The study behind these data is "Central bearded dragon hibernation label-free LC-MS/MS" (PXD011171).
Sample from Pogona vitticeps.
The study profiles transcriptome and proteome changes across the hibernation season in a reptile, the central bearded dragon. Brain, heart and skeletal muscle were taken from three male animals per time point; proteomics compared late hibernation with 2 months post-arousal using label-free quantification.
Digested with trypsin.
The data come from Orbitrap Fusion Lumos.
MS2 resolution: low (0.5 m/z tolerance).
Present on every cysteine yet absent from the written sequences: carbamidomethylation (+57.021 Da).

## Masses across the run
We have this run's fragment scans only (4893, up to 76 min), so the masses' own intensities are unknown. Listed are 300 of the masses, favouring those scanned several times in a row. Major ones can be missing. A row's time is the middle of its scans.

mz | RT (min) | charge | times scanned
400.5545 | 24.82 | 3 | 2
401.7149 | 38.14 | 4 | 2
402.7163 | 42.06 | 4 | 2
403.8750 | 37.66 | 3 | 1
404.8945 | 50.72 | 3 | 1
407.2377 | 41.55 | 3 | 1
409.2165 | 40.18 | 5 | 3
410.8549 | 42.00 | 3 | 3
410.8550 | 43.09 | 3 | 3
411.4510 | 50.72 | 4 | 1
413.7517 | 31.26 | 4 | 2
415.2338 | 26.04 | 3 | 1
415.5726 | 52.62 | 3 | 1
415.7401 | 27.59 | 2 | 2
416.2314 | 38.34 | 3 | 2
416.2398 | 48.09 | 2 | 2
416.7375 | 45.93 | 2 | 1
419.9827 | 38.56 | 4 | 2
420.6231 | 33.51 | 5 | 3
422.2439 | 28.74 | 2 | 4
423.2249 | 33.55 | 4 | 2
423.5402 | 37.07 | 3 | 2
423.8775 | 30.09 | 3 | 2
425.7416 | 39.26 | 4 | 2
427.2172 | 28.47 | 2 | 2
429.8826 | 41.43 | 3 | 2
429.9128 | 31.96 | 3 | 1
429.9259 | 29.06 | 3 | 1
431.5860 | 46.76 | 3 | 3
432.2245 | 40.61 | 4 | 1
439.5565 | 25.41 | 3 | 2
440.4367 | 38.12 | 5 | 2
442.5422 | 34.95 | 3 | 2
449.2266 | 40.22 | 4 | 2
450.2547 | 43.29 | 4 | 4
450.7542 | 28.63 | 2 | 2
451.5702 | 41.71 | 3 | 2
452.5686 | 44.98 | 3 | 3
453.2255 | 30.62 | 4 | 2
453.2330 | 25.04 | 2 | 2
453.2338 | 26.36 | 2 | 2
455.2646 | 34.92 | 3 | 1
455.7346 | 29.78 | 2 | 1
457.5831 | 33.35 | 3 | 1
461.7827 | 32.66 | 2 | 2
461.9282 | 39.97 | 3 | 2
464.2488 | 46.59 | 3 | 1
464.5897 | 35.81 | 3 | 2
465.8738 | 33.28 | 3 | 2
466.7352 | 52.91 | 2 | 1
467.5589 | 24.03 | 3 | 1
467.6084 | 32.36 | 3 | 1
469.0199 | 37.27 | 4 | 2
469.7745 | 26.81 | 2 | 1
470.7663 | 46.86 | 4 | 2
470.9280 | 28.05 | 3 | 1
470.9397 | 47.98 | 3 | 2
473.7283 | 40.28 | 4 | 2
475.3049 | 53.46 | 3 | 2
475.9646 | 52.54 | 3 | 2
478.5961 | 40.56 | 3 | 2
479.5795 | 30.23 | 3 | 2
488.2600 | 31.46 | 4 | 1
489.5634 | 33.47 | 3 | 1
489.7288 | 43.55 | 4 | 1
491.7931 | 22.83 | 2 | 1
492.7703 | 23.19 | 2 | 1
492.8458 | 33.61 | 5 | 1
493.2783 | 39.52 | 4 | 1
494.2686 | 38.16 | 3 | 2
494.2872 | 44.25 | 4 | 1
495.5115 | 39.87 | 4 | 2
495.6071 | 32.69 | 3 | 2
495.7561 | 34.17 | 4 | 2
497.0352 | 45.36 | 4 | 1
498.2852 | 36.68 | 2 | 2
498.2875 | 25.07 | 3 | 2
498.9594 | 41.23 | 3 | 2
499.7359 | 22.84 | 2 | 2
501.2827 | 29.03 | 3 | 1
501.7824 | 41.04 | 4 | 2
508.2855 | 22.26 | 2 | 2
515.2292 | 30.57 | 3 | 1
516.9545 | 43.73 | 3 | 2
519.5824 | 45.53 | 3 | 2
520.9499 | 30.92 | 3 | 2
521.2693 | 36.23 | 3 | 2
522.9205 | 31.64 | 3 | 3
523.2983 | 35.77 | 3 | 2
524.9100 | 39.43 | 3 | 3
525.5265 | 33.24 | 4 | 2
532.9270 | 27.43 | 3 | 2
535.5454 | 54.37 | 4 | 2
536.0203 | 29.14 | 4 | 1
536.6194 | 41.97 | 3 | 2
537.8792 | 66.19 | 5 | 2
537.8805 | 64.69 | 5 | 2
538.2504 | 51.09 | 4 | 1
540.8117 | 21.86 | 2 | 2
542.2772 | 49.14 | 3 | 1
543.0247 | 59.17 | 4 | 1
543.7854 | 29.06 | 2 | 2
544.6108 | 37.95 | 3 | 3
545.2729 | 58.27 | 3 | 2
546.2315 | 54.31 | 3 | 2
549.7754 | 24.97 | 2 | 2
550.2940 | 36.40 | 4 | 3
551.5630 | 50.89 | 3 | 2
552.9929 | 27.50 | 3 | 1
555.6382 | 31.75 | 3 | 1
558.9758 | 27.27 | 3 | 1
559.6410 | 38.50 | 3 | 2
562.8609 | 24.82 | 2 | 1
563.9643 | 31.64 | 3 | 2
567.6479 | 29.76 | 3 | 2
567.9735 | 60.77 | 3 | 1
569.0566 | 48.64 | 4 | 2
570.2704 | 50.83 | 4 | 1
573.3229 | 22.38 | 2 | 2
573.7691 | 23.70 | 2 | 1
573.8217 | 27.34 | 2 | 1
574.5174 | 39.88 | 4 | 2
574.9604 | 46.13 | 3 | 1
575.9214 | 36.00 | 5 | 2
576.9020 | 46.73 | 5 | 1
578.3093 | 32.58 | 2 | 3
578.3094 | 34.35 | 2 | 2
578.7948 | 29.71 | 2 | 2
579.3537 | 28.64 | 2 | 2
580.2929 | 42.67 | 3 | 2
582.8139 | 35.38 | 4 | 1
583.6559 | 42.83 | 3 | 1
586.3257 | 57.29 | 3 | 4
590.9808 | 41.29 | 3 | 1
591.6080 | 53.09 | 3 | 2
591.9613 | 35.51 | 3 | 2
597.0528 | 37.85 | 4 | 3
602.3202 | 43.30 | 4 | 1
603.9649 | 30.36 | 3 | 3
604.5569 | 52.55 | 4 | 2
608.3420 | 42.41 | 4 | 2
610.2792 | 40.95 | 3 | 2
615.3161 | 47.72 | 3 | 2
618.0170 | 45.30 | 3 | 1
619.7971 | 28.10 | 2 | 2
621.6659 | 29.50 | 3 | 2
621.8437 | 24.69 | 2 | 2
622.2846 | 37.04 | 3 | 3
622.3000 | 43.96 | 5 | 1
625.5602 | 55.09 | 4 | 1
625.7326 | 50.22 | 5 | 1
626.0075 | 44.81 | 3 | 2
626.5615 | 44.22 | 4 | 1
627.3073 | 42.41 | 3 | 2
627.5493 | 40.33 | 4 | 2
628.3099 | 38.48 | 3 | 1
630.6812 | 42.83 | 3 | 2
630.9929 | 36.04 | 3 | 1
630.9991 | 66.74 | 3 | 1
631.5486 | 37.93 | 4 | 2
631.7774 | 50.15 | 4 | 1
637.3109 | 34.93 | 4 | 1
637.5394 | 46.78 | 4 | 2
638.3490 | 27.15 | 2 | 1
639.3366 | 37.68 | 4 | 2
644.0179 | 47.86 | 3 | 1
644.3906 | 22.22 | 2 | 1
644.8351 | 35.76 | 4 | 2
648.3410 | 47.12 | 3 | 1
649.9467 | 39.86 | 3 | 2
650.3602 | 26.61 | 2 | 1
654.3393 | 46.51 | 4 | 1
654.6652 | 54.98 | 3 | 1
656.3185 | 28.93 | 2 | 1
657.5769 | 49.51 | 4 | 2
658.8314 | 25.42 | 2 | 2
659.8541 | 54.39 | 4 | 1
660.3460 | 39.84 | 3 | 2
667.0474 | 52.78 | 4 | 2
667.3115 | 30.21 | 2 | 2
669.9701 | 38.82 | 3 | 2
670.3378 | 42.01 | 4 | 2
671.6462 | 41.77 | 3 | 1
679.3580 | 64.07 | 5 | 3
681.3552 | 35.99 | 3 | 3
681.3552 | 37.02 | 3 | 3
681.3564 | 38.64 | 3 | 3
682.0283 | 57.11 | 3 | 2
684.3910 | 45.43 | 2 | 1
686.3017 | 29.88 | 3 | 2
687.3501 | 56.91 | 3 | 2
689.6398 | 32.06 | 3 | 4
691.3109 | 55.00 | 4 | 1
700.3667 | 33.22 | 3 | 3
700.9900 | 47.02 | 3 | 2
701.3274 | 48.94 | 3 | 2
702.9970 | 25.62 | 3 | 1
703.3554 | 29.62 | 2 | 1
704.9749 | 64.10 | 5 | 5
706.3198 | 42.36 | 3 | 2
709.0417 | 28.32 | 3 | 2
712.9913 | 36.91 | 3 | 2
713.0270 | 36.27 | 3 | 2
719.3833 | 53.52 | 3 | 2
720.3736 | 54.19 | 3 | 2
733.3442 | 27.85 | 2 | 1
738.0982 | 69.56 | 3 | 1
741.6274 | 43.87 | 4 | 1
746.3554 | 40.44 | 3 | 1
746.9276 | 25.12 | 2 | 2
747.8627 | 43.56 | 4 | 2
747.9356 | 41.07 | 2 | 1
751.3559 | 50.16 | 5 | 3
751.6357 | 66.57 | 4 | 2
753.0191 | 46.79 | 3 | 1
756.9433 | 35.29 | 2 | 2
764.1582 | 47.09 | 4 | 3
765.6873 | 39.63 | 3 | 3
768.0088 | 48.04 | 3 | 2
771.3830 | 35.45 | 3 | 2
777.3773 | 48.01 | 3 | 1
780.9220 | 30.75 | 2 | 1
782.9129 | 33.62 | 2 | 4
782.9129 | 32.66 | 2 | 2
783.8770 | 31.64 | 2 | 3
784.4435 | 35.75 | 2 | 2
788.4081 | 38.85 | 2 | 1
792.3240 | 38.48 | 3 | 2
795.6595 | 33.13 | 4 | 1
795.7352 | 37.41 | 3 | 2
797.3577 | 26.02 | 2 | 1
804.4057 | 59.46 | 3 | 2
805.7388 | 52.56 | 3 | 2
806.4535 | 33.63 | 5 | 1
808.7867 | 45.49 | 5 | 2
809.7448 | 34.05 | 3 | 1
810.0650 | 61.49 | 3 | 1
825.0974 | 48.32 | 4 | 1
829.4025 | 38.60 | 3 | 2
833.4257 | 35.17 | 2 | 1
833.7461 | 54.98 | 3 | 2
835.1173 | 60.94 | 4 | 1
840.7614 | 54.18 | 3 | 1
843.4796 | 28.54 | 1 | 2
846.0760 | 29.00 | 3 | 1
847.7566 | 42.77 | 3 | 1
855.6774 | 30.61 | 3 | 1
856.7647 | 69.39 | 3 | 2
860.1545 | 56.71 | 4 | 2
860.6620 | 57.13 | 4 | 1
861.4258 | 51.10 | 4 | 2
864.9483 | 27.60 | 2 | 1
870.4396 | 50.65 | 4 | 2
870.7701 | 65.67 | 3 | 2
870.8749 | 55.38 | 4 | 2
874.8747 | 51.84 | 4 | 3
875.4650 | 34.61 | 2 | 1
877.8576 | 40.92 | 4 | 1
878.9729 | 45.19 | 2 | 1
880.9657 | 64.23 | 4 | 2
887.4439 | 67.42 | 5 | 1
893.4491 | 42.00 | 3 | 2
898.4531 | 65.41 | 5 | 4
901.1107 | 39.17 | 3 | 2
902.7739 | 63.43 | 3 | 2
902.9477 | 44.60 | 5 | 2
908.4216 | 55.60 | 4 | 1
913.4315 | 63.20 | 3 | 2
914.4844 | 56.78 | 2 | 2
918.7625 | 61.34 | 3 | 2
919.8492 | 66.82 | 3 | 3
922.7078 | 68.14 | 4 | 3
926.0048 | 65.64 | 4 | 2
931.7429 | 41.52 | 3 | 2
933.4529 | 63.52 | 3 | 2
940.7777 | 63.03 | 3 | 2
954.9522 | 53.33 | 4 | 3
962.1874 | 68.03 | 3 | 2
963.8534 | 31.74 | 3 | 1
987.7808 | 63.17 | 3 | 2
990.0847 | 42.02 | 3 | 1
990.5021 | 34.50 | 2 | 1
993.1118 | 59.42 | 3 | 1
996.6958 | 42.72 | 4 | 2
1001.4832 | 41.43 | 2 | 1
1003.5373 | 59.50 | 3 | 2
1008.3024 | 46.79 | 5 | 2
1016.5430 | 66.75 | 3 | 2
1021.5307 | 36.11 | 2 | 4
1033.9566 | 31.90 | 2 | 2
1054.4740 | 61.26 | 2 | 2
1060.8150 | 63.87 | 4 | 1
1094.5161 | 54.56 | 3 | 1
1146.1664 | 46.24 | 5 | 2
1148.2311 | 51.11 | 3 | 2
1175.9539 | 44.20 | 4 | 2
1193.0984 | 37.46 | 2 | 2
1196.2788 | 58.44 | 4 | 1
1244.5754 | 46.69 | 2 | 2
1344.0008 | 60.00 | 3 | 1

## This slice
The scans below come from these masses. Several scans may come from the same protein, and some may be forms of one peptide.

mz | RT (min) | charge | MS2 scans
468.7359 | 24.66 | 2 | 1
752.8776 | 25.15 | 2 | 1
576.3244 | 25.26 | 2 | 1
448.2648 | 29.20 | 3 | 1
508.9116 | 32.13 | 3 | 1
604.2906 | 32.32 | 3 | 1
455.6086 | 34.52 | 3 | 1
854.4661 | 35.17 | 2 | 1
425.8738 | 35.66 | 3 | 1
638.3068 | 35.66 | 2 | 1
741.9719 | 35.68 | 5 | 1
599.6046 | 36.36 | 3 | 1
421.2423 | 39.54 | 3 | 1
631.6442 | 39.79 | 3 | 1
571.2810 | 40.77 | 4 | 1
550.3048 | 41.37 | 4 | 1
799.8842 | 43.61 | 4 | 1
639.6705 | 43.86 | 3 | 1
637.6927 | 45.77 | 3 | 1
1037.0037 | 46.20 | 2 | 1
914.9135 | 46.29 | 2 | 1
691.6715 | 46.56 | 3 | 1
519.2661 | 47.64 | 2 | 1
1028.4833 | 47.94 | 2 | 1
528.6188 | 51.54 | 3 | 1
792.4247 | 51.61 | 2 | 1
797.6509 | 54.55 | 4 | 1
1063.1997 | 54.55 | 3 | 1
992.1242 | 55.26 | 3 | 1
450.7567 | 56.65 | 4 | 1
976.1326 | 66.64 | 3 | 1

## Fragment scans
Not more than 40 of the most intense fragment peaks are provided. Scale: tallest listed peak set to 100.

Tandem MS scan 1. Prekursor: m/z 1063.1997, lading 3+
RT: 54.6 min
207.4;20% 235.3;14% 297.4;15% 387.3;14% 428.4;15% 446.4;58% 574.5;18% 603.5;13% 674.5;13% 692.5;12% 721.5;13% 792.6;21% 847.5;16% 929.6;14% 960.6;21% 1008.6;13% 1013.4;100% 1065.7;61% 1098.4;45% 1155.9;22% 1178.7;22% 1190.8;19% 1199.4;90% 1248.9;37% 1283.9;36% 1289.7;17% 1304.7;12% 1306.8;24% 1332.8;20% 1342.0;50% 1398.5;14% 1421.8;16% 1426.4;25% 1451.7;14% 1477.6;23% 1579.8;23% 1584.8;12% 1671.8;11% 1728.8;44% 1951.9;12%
Call: AYTGLDAVSDGLPAKGSYDQIGSEAFKPTTK (near certain)
Protein: Reticulon (RTN4, A0ABM5FDJ8)
Marked peaks: b2 (235.3); y4-H2O (428.4); y4 (446.4); y5 (574.5); b7 (692.5); y6 (721.5); y7 (792.6); y9 (1008.6); y19²⁺ (1013.4); y10 (1065.7); y21²⁺ (1098.4); y22²⁺ (1155.9); y11 (1178.7); y23²⁺ (1199.4); y24²⁺ (1248.9); y25²⁺ (1283.9); y12-NH3 (1289.7); y12 (1306.8); y26-H2O²⁺ (1332.8); y26²⁺ (1342.0); y27²⁺ (1398.5); y13 (1421.8); y29²⁺ (1477.6); y14 (1584.8); y15 (1671.8); y16 (1728.8)

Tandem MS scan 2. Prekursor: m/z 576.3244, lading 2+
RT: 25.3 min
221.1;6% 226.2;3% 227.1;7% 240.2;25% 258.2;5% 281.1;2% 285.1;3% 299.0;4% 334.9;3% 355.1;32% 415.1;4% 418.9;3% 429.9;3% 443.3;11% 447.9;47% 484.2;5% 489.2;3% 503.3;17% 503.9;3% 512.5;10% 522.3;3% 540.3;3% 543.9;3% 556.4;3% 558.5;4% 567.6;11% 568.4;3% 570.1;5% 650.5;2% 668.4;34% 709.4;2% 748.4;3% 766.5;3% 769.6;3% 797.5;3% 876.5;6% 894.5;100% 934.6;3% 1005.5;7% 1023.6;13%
Call: KEPEPKPQAK (near certain)
Protein: Neurofilament heavy polypeptide (NEFH, A0A6J0UED7)
Marked peaks: b2-H2O (240.2); b2 (258.2); b3 (355.1); y4 (443.3); y8²⁺ (447.9); b4 (484.2); b9²⁺ or y9-H2O²⁺ (503.3); y9²⁺ (512.5); prec-H2O²⁺ (567.6); y6-H2O (650.5); y6 (668.4); b6 (709.4); y7 (797.5); y8-H2O (876.5); y8 (894.5); b8 (934.6); y9 (1023.6)

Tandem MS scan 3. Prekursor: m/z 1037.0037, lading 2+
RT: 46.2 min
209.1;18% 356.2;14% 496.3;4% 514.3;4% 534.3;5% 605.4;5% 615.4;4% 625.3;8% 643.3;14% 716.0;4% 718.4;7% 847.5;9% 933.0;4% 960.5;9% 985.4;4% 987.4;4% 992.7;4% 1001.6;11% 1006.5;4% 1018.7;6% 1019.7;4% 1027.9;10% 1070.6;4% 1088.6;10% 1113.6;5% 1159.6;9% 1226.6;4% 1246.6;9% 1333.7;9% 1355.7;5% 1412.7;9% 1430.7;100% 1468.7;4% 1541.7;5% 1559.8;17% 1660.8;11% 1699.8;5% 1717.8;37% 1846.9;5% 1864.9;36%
Call: AHFGTEPSSAQIELASSQGR (near certain)
Protein: Reticulon (RTN4, A0ABM5FDJ8)
Marked peaks: b2 (209.1); b3 (356.2); b5-H2O (496.3); b5 (514.3); y5 (534.3); y6 (605.4); b6-H2O (625.3); b6 (643.3); y14²⁺ (716.0); y7 (718.4); y8 (847.5); y18²⁺ (933.0); y9 (960.5); b10 (985.4); y19-H2O²⁺ (992.7); y19²⁺ (1001.6); prec-H2O²⁺ (1027.9); y10-H2O (1070.6); y10 (1088.6); b11 (1113.6); y11 (1159.6); b12 (1226.6); y12 (1246.6); y13 (1333.7); b13 (1355.7); y14-H2O (1412.7); y14 (1430.7); b14 (1468.7); y15-H2O (1541.7); y15 (1559.8); y16 (1660.8); y17-H2O (1699.8); y17 (1717.8); y18-H2O (1846.9); y18 (1864.9)

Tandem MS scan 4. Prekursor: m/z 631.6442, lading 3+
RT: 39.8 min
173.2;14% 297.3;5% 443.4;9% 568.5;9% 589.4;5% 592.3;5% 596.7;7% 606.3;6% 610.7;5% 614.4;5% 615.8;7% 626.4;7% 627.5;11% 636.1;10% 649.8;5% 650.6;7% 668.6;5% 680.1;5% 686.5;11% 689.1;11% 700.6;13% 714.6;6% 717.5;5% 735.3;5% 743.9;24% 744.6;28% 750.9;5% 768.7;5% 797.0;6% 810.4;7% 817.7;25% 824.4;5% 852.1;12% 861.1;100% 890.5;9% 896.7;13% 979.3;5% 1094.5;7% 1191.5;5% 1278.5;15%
Call: TASFSECRPDDLAPAKK (near certain)
Protein: ATP-citrate synthase (ACLY, A0ABM5GRI8)
Marked peaks: b2 (173.2); y4 (443.4); y6 (627.5); y11²⁺ (636.1); y12²⁺ (700.6); y13²⁺ (743.9); y14²⁺ (817.7); y15-H2O²⁺ (852.1); y15²⁺ (861.1); y16²⁺ (896.7)

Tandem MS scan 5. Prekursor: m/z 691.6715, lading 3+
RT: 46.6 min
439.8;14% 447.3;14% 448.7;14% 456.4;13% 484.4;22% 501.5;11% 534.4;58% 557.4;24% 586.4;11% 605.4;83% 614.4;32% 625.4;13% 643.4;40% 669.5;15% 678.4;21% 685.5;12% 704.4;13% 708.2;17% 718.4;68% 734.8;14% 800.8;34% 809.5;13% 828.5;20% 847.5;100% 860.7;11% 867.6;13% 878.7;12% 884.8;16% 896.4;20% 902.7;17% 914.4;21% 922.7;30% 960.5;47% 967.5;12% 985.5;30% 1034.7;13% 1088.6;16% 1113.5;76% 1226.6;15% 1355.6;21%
Same neutral mass as scan 3, in a different charge state and at about the same time. Shared peaks include scan 3's b12, b13, y5, y6, y7, y8, y9 and y10.
Call: AHFGTEPSSAQIELASSQGR (very likely)
Protein: Reticulon (RTN4, A0ABM5FDJ8)
Marked peaks: y4 (447.3); b10-H2O²⁺ (484.4); y5 (534.4); b11²⁺ (557.4); y6 (605.4); b6-H2O (625.4); b6 (643.4); b13-H2O²⁺ (669.5); b13²⁺ (678.4); y7 (718.4); b14²⁺ (734.8); b8-H2O (809.5); y8 (847.5); b9-H2O (896.4); b9 (914.4); y9 (960.5); b10-H2O (967.5); b10 (985.5); y10 (1088.6); b11 (1113.5); b12 (1226.6); b13 (1355.6)

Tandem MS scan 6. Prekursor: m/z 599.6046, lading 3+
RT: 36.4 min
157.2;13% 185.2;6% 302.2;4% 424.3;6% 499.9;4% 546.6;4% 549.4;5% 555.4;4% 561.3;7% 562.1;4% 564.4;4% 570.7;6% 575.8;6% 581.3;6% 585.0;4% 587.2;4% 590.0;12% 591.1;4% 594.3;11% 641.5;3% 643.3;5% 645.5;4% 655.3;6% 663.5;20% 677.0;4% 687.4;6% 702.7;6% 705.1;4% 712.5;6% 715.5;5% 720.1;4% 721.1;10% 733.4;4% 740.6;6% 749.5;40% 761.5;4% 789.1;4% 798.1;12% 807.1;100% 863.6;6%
Call: ALDGDFSEDNRNKCR (near certain)
Protein: Talin-2 (TLN2, A0ABM5EYZ9)
Marked peaks: a2 or y1-H2O (157.2); b2 (185.2); y9²⁺ (590.0); y10²⁺ (663.5); y11²⁺ (721.1); y5 (733.4); y12²⁺ (749.5); y13-H2O²⁺ (798.1); y13²⁺ (807.1); y14²⁺ (863.6)

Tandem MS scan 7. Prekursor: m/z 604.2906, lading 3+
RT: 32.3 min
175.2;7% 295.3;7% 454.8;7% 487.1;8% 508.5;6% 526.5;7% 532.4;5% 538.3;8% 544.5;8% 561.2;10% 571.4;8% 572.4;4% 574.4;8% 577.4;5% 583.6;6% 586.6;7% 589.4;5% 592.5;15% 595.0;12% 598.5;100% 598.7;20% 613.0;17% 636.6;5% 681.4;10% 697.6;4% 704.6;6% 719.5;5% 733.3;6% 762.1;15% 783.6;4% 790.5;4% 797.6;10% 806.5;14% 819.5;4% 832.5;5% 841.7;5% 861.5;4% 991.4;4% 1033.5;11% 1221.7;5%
Call: QASYHHDVNEEVRAR (very likely)
Protein: Talin-2 (TLN2, A0ABM5EYZ9)
Marked peaks: y1 (175.2); y11³⁺ (454.8); y8²⁺ (487.1); y9²⁺ (544.5); prec-H2O³⁺ (598.5); y10²⁺ (613.0); y11²⁺ (681.4); b13²⁺ (783.6); y13-H2O²⁺ (797.6); y13²⁺ (806.5)

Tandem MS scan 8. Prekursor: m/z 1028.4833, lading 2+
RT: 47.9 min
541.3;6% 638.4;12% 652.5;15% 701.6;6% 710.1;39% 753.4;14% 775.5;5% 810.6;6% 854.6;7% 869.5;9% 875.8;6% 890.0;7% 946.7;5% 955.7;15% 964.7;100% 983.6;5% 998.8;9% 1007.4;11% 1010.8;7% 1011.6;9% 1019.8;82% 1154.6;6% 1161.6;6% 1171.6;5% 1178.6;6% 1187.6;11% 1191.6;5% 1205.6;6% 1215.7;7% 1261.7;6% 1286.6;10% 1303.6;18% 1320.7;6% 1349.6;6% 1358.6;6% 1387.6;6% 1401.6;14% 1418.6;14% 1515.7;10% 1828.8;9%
Call: ARLAEQAERYDDMASAMK (very likely)
Protein: 14-3-3 protein eta isoform X1 (YWHAH, A0A6J0U9B3)
Marked peaks: b5 (541.3); y6 (638.4); b11²⁺ or b6-NH3 (652.5); b12²⁺ (710.1); y7 (753.4); b13²⁺ (775.5); b15²⁺ (854.6); b8 (869.5); b16²⁺ (890.0); b17²⁺ (955.7); b9-H2O (1007.4); prec-H2O²⁺ (1019.8); b10-NH3 (1171.6); y10 (1187.6); b11-NH3 (1286.6); b11 (1303.6); y12 (1387.6); b12-NH3 (1401.6); b12 (1418.6); y13 (1515.7); y16 (1828.8)

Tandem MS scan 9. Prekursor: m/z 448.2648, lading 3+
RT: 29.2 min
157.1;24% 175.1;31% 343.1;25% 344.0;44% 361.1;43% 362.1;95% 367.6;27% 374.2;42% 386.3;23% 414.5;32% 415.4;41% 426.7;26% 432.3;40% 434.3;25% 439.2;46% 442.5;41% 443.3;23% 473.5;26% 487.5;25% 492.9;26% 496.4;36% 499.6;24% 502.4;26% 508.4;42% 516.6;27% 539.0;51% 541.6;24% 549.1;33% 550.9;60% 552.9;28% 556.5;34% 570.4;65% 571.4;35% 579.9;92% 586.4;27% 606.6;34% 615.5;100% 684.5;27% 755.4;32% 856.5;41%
Call: LASSKTANPVAKR (near certain)
Protein: Talin-2 (TLN2, A0ABM5EYZ9)
Marked peaks: y1-H2O or a2 (157.1); y1 (175.1); y6²⁺ (343.1); y3 (374.2); b9-H2O²⁺ (426.7); prec-H2O³⁺ (442.5); y4 (473.5); y9²⁺ (492.9); y5 (570.4); y11²⁺ (579.9); y12²⁺ (615.5); y6 (684.5); y7 (755.4); y8 (856.5)

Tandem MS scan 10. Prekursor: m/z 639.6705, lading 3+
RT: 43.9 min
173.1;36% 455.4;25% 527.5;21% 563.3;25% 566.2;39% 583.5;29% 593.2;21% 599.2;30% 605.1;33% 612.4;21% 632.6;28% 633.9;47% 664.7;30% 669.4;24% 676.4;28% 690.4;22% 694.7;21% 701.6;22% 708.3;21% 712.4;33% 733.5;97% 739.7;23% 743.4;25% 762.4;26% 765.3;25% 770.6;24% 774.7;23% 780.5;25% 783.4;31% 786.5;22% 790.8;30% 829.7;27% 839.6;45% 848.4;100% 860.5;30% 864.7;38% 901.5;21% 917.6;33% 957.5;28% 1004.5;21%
Call: ARQVKESNSALGIDCLR (near certain)
Protein: T-complex protein 1 subunit epsilon (CCT5, A0A6J0V848)
Marked peaks: b4 (455.4); b10-H2O²⁺ (527.5); y4 (563.3); b5 (583.5); b11²⁺ (593.2); b12-H2O²⁺ (612.4); prec-H2O³⁺ (633.9); y5 (676.4); b6 (712.4); y6 (733.5); y8 (917.6); y9 (1004.5)

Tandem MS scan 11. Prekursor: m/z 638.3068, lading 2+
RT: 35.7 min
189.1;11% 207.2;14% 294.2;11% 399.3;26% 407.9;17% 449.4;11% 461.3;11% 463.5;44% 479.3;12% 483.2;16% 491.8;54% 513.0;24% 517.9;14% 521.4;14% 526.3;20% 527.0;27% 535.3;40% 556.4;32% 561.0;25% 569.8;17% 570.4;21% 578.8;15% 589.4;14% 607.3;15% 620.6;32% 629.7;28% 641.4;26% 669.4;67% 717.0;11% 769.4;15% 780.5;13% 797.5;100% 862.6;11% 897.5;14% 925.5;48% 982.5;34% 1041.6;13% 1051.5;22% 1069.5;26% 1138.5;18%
Call: HRDFIQQGSST (near certain)
Protein: Phosphopantothenate--cysteine ligase isoform X1 (PPCS, A0A6J0SSV6)
Marked peaks: y2-H2O (189.1); y2 (207.2); y3 or b2 (294.2); b6²⁺ (399.3); y5-H2O (461.3); b7²⁺ (463.5); y5 (479.3); b8²⁺ (491.8); b9²⁺ (535.3); b4 (556.4); y10²⁺ or b10-H2O²⁺ (569.8); b10²⁺ (578.8); y6 (607.3); prec-H2O²⁺ (629.7); a5 (641.4); b5 (669.4); a6 (769.4); b6-NH3 (780.5); b6 (797.5); a7 (897.5); b7 (925.5); y9 (982.5); a9 (1041.6); b9-H2O (1051.5); b9 (1069.5); y10 (1138.5)

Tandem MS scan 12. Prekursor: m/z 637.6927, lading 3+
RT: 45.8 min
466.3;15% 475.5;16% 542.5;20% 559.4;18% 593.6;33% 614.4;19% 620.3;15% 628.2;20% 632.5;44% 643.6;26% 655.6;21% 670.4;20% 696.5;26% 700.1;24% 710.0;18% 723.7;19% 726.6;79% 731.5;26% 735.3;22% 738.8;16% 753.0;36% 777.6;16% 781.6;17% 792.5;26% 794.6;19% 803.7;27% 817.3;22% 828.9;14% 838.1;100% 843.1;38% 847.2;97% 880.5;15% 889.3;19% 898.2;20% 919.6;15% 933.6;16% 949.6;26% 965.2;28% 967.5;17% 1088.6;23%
Call: TAQKIIAPPGGRSNITSLS (very likely)
Protein: Dihydropyrimidinase-related protein 4 isoform X1 (DPYSL4, A0ABM5G1G1)
Marked peaks: b5 (542.5); y12²⁺ (593.6); b6 (655.6); b14²⁺ (696.5); b7 (726.6); b15²⁺ (753.0); b16-H2O²⁺ (794.6); b16²⁺ (803.7); b17-H2O²⁺ (838.1); b17²⁺ (847.2); y11 (1088.6)

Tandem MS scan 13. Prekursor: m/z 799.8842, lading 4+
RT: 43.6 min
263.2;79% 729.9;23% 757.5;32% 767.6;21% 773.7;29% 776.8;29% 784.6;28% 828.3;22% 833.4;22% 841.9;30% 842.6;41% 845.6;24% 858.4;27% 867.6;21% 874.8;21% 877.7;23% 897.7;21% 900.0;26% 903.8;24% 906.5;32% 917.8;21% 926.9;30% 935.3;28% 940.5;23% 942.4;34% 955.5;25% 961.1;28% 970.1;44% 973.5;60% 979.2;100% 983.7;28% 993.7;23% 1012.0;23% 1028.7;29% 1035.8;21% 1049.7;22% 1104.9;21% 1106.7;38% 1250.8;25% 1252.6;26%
Call: SKVVGSRDNGTDELHSPSATGDKPPQDSAPF (very likely)
Protein: Tumor protein D54 isoform X9 (TPD52L2, A0A6J0V579)
Marked peaks: y2 (263.2); b14²⁺ (729.9); y15²⁺ (757.5); b16-NH3²⁺ or b16-H2O²⁺ (833.4); b16²⁺ (841.9); y8 (858.4); y18²⁺ (926.9); b28³⁺ or y28-H2O³⁺ (955.5); b29³⁺ (979.2)

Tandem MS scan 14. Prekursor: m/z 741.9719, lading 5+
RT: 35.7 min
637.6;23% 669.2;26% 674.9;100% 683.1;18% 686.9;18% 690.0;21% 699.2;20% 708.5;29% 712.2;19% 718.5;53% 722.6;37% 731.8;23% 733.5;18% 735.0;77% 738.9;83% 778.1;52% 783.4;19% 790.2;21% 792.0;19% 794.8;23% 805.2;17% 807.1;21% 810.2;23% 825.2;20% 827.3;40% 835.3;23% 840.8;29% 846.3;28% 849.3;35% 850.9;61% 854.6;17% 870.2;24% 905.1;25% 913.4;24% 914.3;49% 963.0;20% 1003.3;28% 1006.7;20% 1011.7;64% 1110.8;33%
Call: QIQQSNKTNDTVEPTPVQTQGQVNDENRRPQR (very likely)
Protein: Protein LSM14 homolog B isoform X1 (LSM14B, A0A6J0USV4)
Marked peaks: y17³⁺ (674.9); b6 (699.2); b7 (827.3); y16²⁺ (963.0); y17²⁺ (1011.7); y19²⁺ (1110.8)

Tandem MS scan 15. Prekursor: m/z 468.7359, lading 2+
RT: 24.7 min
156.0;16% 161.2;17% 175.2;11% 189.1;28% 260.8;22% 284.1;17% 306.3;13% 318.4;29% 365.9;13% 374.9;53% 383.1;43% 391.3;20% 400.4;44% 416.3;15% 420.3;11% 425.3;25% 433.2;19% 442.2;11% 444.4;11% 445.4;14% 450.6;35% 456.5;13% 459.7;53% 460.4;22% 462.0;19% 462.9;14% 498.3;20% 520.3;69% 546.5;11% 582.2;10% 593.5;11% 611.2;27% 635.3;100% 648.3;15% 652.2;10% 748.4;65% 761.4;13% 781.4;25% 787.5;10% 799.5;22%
Call: STLADHHR (very likely)
Protein: Zinc finger protein 420-like (LOC110091615, A0ABM5FV15)
Marked peaks: a2 (161.2); y1 (175.2); b2 (189.1); b3-H2O (284.1); y5²⁺ (318.4); y6²⁺ (374.9); y7²⁺ (425.3); prec-H2O²⁺ (459.7); y5 (635.3); y6 (748.4)

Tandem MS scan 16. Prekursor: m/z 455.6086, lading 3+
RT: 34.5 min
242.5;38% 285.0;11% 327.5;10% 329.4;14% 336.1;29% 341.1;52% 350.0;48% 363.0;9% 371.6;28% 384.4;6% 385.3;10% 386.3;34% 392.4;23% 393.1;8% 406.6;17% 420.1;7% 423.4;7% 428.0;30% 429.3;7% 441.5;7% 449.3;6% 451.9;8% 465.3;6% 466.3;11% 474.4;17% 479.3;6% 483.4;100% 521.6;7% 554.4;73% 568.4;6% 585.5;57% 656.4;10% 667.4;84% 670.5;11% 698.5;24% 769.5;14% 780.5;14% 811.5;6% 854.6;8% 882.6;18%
Call: RTAQKIIAPPGGR (near certain)
Protein: Dihydropyrimidinase-related protein 4 isoform X1 (DPYSL4, A0ABM5G1G1)
Marked peaks: y5²⁺ (242.5); b9³⁺ (327.5); b3 (329.4); b6²⁺ (350.0); y4 (386.3); b7²⁺ (406.6); a4 (429.3); y5-H2O (465.3); y5-NH3 (466.3); y5 (483.4); y6 or y11²⁺ (554.4); b5-NH3 (568.4); b5 (585.5); y7 (667.4); b6 (698.5); y8 (780.5); b7 (811.5); b8 (882.6)

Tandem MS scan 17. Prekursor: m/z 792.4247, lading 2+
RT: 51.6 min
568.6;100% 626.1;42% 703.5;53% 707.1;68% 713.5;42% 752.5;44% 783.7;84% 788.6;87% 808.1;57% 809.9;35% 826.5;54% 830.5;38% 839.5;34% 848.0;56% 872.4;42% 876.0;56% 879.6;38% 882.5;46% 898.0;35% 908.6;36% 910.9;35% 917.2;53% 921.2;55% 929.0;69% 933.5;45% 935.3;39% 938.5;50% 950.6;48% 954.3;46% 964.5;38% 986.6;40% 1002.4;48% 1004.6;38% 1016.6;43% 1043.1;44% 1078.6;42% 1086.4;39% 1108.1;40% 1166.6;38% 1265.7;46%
Call: GLYDGPVHDVIVTAK (near certain)
Protein: Dihydropyrimidinase-related protein 4 isoform X1 (DPYSL4, A0ABM5G1G1)
Marked peaks: y11²⁺ (568.6); y12²⁺ (626.1); prec-H2O²⁺ (783.7); b8 (839.5); y8 (882.5); b9 (954.3); y10 (1078.6); b11 (1166.6); b12 (1265.7)

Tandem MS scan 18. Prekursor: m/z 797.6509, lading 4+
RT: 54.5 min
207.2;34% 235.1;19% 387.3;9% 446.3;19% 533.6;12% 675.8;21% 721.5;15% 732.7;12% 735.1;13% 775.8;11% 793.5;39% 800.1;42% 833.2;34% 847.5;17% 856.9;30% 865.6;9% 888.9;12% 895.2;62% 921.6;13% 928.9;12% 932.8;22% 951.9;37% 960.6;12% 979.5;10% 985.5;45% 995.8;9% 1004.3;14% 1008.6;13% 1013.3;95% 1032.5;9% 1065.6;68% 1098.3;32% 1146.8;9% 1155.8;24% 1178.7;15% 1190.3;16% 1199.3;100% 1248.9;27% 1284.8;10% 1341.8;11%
Same neutral mass as scan 1, at another charge and at about the same time. Shared peaks include scan 1's y10, y11, y19²⁺, y21²⁺, y22²⁺, y23²⁺, y24²⁺ and y26²⁺.
Call: AYTGLDAVSDGLPAKGSYDQIGSEAFKPTTK (near certain)
Protein: Reticulon (RTN4, A0ABM5FDJ8)
Marked peaks: a2 (207.2); b2 (235.1); y4 (446.3); y10²⁺ (533.6); y19³⁺ (675.8); y6 (721.5); y21³⁺ (732.7); y23³⁺ (800.1); y24³⁺ (833.2); y26³⁺ (895.2); y8 (921.6); y17²⁺ (928.9); y27³⁺ or b19-H2O²⁺ (932.8); y28³⁺ (951.9); y29³⁺ (985.5); y9 (1008.6); y19²⁺ (1013.3); b11-H2O (1032.5); y10 (1065.6); y21²⁺ (1098.3); y22-H2O²⁺ (1146.8); y22²⁺ (1155.8); y11 (1178.7); y23-H2O²⁺ or b24-NH3²⁺ (1190.3); y23²⁺ (1199.3); y24²⁺ (1248.9); y26²⁺ (1341.8)

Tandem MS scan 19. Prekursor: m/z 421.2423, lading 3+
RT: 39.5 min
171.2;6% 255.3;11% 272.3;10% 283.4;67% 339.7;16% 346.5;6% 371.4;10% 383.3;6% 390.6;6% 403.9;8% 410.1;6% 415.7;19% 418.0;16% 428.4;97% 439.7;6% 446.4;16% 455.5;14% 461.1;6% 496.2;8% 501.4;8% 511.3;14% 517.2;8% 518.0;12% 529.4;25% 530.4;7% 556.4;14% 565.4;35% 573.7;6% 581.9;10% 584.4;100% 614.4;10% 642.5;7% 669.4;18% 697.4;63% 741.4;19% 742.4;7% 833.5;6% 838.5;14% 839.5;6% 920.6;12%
Call: NRLAEIHGVPR (near certain)
Protein: Dihydropyrimidinase-related protein 4 isoform X1 (DPYSL4, A0ABM5G1G1)
Marked peaks: y2-NH3 (255.3); y2 (272.3); y5²⁺ (283.4); y6²⁺ (339.7); y3 (371.4); prec-H2O³⁺ (415.7); b7²⁺ (418.0); y4 (428.4); y8²⁺ (439.7); b8²⁺ (446.4); b4 (455.5); b9²⁺ or y9²⁺ (496.2); y5 (565.4); b5 (584.4); b6 (697.4)

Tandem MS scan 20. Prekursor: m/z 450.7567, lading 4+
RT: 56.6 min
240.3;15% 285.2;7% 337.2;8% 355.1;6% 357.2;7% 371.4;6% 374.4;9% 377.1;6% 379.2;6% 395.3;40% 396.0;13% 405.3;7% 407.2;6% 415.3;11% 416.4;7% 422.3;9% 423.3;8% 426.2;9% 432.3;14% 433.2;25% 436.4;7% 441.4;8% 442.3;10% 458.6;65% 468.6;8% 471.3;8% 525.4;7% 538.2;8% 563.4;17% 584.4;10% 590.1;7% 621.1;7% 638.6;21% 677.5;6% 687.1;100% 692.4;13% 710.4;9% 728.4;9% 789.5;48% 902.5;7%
Call: GIEKPPFELPEFIKR (near certain)
Protein: Splicing factor 3B subunit 2 isoform X1 (SF3B2, A0ABM5F3N9)
Marked peaks: y2-H2O (285.2); y6²⁺ (395.3); y10³⁺ (426.2); y11³⁺ (458.6); b5 (525.4); y4 (563.4); y9²⁺ (590.1); y10²⁺ (638.6); y11²⁺ (687.1); y5 (692.4); y6 (789.5); y7 (902.5)

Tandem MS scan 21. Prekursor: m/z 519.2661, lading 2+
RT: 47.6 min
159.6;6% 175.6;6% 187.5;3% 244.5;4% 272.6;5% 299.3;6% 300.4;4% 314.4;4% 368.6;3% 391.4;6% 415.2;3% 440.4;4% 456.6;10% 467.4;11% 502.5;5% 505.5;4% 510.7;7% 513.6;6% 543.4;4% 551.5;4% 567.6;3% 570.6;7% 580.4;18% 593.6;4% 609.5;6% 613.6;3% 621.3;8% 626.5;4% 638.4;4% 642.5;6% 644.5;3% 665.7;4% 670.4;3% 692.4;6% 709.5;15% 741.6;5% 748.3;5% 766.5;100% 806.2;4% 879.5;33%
Call: SAIGELYER (near certain)
Protein: Neurofilament heavy polypeptide (NEFH, A0A6J0UED7)
Marked peaks: y3 (467.4); a6 (543.4); y4 (580.4); y5-NH3 (692.4); y5 (709.5); y6 (766.5); y7 (879.5)

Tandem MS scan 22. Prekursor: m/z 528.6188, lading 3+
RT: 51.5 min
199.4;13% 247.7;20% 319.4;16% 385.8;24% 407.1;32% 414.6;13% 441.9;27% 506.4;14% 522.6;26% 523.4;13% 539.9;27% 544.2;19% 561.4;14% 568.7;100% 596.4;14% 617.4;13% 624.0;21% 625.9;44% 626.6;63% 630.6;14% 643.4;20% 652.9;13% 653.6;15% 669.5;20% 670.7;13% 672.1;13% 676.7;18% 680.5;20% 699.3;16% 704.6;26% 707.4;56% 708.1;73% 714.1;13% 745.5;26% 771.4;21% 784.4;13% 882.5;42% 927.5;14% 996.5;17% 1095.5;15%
The same neutral mass as scan 17, in a different charge state and at about the same time. Shared peaks include that scan's y8, y11²⁺ and y12²⁺.
Call: GLYDGPVHDVIVTAK (near certain)
Protein: Dihydropyrimidinase-related protein 4 isoform X1 (DPYSL4, A0ABM5G1G1)
Marked peaks: y3 (319.4); y8²⁺ (441.9); b5 (506.4); y10²⁺ (539.9); y11²⁺ (568.7); y12²⁺ (625.9); y6 (630.6); y13²⁺ (707.4); y7 (745.5); y8 (882.5)

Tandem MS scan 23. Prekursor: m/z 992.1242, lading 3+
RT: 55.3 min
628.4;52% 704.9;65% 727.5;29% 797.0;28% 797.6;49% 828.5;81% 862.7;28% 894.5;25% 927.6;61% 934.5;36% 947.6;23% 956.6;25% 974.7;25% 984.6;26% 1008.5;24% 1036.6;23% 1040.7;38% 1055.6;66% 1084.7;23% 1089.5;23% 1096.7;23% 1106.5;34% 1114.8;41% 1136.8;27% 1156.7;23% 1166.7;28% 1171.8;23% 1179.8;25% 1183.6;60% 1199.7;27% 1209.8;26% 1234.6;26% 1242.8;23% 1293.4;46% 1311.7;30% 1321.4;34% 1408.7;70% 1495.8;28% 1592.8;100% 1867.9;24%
Call: SGSTGPEMFNVGSMPSPQQQVTVGQMHR (near certain)
Protein: Talin-2 (TLN2, A0ABM5EYZ9)
Marked peaks: y5 (628.4); y12²⁺ (704.9); y6 (727.5); y14²⁺ (797.0); y7 (828.5); y15²⁺ or y23³⁺ (862.7); b9 (894.5); y8 (927.6); y17²⁺ (934.5); b10 (1008.5); y9 (1055.6); b11-H2O (1089.5); y20²⁺ (1114.8); y10-NH3 (1166.7); y10 (1183.6); b13-NH3 (1234.6); y23²⁺ (1293.4); y11 (1311.7); y24²⁺ (1321.4); y12 (1408.7); y13 (1495.8); y14 (1592.8); y17 (1867.9)

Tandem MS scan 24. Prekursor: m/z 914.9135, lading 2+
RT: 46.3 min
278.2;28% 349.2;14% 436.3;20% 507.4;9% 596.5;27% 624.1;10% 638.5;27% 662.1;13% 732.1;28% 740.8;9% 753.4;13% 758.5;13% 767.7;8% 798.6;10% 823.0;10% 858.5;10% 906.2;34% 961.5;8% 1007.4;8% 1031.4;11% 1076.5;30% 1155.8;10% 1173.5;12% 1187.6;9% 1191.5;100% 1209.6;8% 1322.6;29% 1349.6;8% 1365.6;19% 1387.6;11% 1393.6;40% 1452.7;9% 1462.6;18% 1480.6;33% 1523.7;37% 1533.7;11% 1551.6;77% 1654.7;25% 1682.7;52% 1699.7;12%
Against scan 8, this peptide measures about 227.14 Da lighter. The peaks in common include scan 8's y6, y7, y10 and y12. Moved by the same mass, divided by the ion's charge: that scan's b11 to 1076.5 (b9 here), b12 to 1191.5 (b10 here), b12²⁺ to 596.5 (b10²⁺ here), b13²⁺ to 662.1 (b11²⁺ here), b15²⁺ to 740.8 (b13²⁺ here).
Call: LAEQAERYDDMASAMK (near certain)
Protein: 14-3-3 protein eta isoform X1 (YWHAH, A0A6J0U9B3)
Marked peaks: y2 (278.2); y3 (349.2); y4 (436.3); y5 or y9-H2O²⁺ (507.4); b10²⁺ (596.5); y6 (638.5); b11²⁺ (662.1); b13²⁺ (740.8); y7 (753.4); y13²⁺ (758.5); b7 (798.6); y14²⁺ (823.0); y15²⁺ (858.5); prec-H2O²⁺ (906.2); b8 (961.5); y9 (1031.4); b9 (1076.5); b10-H2O (1173.5); y10 (1187.6); b10 (1191.5); b11 (1322.6); a12 (1365.6); y12 (1387.6); b12 (1393.6); a13 (1452.7); b13-H2O (1462.6); b13 (1480.6); a14 (1523.7); b14-H2O (1533.7); b14 (1551.6); a15 (1654.7); b15 (1682.7)

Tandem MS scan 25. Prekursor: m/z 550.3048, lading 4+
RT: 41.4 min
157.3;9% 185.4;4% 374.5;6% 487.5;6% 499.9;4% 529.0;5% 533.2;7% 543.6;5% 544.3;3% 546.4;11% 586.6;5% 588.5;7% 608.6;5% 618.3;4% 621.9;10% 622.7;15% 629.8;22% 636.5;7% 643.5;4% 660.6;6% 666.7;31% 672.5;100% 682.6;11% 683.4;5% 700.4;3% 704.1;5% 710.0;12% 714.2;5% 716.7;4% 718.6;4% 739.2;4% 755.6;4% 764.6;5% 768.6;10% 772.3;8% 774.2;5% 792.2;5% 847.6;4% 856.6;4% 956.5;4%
Call: no reliable match

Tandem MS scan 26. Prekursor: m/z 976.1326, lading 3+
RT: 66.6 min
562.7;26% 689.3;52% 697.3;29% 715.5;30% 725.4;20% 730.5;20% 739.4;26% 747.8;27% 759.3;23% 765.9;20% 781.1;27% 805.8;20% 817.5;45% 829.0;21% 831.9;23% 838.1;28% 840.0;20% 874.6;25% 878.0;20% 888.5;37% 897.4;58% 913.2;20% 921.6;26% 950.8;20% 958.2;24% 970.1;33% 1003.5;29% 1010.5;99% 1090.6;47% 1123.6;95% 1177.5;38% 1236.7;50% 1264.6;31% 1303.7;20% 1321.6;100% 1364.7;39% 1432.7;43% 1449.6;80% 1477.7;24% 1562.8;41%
Call: SHEDEVAELLLQIQGSSSDAQGAWEAR (near certain)
Protein: Neurofilament heavy polypeptide (NEFH, A0A6J0UED7)
Marked peaks: b10²⁺ (562.7); y6 (689.3); b6 (697.3); y14²⁺ (725.4); b13-H2O²⁺ (730.5); b13²⁺ (739.4); y7 (817.5); b15²⁺ (831.9); y8 (888.5); b8 (897.4); prec-H2O³⁺ (970.1); y9 (1003.5); b9 (1010.5); y10 (1090.6); b10 (1123.6); y11 (1177.5); b11 (1236.7); y12 (1264.6); y13-H2O (1303.7); y13 (1321.6); b12 (1364.7); y14 (1449.6); b13 (1477.7); y15 (1562.8)

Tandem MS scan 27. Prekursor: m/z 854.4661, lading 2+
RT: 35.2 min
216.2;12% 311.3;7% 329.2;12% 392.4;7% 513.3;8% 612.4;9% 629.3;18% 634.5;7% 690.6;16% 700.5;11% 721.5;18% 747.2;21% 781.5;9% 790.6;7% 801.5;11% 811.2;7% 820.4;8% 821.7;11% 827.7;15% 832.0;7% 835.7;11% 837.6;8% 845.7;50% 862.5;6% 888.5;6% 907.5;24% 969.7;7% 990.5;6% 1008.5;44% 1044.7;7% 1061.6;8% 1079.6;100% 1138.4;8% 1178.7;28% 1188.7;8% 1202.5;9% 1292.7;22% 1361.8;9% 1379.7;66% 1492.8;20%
Call: none found

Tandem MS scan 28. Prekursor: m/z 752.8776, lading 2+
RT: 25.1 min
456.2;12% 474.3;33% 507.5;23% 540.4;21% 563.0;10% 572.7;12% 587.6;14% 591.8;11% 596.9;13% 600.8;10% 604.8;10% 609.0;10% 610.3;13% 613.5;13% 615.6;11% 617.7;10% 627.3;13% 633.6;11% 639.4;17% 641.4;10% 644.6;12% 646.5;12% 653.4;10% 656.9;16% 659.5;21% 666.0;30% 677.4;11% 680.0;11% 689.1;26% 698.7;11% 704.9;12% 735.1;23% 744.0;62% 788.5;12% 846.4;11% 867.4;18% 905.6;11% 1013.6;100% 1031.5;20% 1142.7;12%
Call: SSSTEPKEGKPTEK (near certain)
Protein: Neurofilament heavy polypeptide (NEFH, A0A6J0UED7)
Marked peaks: y4 (474.3); y9²⁺ or b10-H2O²⁺ (507.5); y6-H2O (641.4); y6 (659.5); y12²⁺ (666.0); prec-H2O²⁺ (744.0); y7 (788.5); b8 (846.4); y9 (1013.6); b10 (1031.5); y10 (1142.7)

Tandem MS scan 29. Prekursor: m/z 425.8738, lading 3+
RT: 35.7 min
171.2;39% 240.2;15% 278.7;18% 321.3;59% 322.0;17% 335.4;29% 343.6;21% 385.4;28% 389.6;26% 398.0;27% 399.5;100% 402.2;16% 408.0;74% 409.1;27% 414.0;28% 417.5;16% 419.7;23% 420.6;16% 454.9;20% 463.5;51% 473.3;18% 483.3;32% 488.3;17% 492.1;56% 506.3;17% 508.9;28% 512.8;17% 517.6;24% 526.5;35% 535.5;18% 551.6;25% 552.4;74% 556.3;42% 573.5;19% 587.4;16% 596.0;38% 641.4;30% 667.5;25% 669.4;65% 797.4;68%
The same neutral mass as scan 11, in a different charge state and at about the same time. The peaks in common include scan 11's b4, b5, b6, b6²⁺, b7²⁺, b8²⁺ and b9²⁺.
Call: HRDFIQQGSST (near certain)
Protein: Phosphopantothenate--cysteine ligase isoform X1 (PPCS, A0A6J0SSV6)
Marked peaks: b4²⁺ (278.7); b5²⁺ (335.4); b6²⁺ (399.5); b7²⁺ (463.5); b8²⁺ (492.1); b9-H2O²⁺ (526.5); b9²⁺ (535.5); b4 (556.3); b5 (669.4); b6 (797.4)

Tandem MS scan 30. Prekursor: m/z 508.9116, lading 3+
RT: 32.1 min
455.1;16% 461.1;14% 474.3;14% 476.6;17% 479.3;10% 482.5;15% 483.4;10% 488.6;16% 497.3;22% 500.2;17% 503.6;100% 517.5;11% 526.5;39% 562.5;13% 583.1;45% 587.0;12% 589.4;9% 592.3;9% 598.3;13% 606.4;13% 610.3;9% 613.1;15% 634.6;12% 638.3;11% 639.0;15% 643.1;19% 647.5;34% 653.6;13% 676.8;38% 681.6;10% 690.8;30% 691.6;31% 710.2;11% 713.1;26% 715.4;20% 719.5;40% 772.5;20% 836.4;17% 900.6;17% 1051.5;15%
Call: SGSEISKDDAEKMK (near certain)
Protein: Reticulon (RTN4, A0ABM5FDJ8)
Marked peaks: y12³⁺ (461.1); b5 (474.3); y9²⁺ (526.5); y10²⁺ (583.1); y5-NH3 (589.4); y5 (606.4); y11²⁺ (647.5); y12²⁺ (690.8); y13²⁺ (719.5); y7 (836.4); y9 (1051.5)

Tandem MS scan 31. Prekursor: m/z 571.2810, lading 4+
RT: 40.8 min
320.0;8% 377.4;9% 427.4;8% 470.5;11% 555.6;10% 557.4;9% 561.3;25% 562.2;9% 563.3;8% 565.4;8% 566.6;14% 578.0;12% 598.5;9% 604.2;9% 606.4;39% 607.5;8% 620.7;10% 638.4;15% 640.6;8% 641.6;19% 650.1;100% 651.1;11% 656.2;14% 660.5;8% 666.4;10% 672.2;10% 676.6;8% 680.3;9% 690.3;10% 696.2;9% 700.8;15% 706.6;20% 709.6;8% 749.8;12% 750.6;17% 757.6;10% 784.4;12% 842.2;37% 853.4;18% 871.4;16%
Call: NLHQSGFSLSGSQADDHVARR (very likely)
Protein: Dihydropyrimidinase-related protein 4 isoform X1 (DPYSL4, A0ABM5G1G1)
Marked peaks: y6²⁺ (377.4); y8²⁺ (470.5); y10²⁺ (578.0); y11²⁺ (606.4); y5 (638.4); y12²⁺ (650.1); b13²⁺ (672.2); y13²⁺ (706.6); y14²⁺ (749.8); b7 (784.4); b8-H2O (853.4); b8 (871.4)

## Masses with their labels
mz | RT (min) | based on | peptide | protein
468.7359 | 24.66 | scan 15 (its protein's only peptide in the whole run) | STLADHHR | Zinc finger protein 420-like (A0ABM5FV15) (rests on one peptide)
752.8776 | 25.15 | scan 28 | SSSTEPKEGKPTEK | NEFH
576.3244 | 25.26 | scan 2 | KEPEPKPQAK | NEFH
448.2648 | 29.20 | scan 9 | LASSKTANPVAKR | TLN2
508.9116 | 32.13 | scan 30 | SGSEISKDDAEKMK | RTN4
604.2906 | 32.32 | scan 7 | QASYHHDVNEEVRAR | TLN2
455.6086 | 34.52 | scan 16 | RTAQKIIAPPGGR | DPYSL4
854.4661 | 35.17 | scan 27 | no label | -
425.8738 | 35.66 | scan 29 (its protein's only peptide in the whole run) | HRDFIQQGSST | PPCS (rests on one peptide)
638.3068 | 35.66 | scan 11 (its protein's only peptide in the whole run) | HRDFIQQGSST | PPCS (rests on one peptide)
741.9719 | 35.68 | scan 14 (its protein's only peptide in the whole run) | QIQQSNKTNDTVEPTPVQTQGQVNDENRRPQR | LSM14B (rests on one peptide)
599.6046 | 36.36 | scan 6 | ALDGDFSEDNRNKCR | TLN2
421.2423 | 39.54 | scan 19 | NRLAEIHGVPR | DPYSL4
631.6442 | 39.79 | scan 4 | TASFSECRPDDLAPAKK | ACLY
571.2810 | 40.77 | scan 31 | NLHQSGFSLSGSQADDHVARR | DPYSL4
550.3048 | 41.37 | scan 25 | no label | -
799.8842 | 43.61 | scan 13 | SKVVGSRDNGTDELHSPSATGDKPPQDSAPF | TPD52L2
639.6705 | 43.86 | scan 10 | ARQVKESNSALGIDCLR | CCT5
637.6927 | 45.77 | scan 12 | TAQKIIAPPGGRSNITSLS | DPYSL4
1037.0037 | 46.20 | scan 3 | AHFGTEPSSAQIELASSQGR | RTN4
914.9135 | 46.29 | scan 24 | LAEQAERYDDMASAMK | YWHAH
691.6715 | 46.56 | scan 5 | AHFGTEPSSAQIELASSQGR | RTN4
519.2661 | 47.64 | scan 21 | SAIGELYER | NEFH
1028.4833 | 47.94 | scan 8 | ARLAEQAERYDDMASAMK | YWHAH
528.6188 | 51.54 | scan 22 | GLYDGPVHDVIVTAK | DPYSL4
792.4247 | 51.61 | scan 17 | GLYDGPVHDVIVTAK | DPYSL4
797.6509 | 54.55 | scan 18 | AYTGLDAVSDGLPAKGSYDQIGSEAFKPTTK | RTN4
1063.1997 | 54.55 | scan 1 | AYTGLDAVSDGLPAKGSYDQIGSEAFKPTTK | RTN4
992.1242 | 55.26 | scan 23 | SGSTGPEMFNVGSMPSPQQQVTVGQMHR | TLN2
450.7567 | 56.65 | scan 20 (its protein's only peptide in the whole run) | GIEKPPFELPEFIKR | SF3B2 (rests on one peptide)
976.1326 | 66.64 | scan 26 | SHEDEVAELLLQIQGSSSDAQGAWEAR | NEFH

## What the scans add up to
- Scans 1, 3, 5, 18 and 30: 3 peptides of Reticulon (RTN4, A0ABM5FDJ8). These scans cover residues 417-447, 577-590 and 664-683 of its 1355 residues.
- Scans 2, 21, 26 and 28: 4 peptides of Neurofilament heavy polypeptide (NEFH, A0A6J0UED7). These scans cover residues 143-151, 236-262, 817-826 and 900-913 of its 925 residues.
- Scans 6, 7, 9 and 23: 4 peptides of Talin-2 (TLN2, A0ABM5EYZ9). These scans cover residues 458-485, 1513-1525, 1547-1561 and 2222-2236 of its 2542 residues.
- Scans 8 and 24: 2 peptides of 14-3-3 protein eta isoform X1 (YWHAH, A0A6J0U9B3). These scans cover residues 11-28 of its 247 residues.
- Scans 12, 16, 17, 19, 22 and 31: 5 peptides of Dihydropyrimidinase-related protein 4 isoform X1 (DPYSL4, A0ABM5G1G1). These scans cover residues 601-626 and 650-689 of its 689 residues.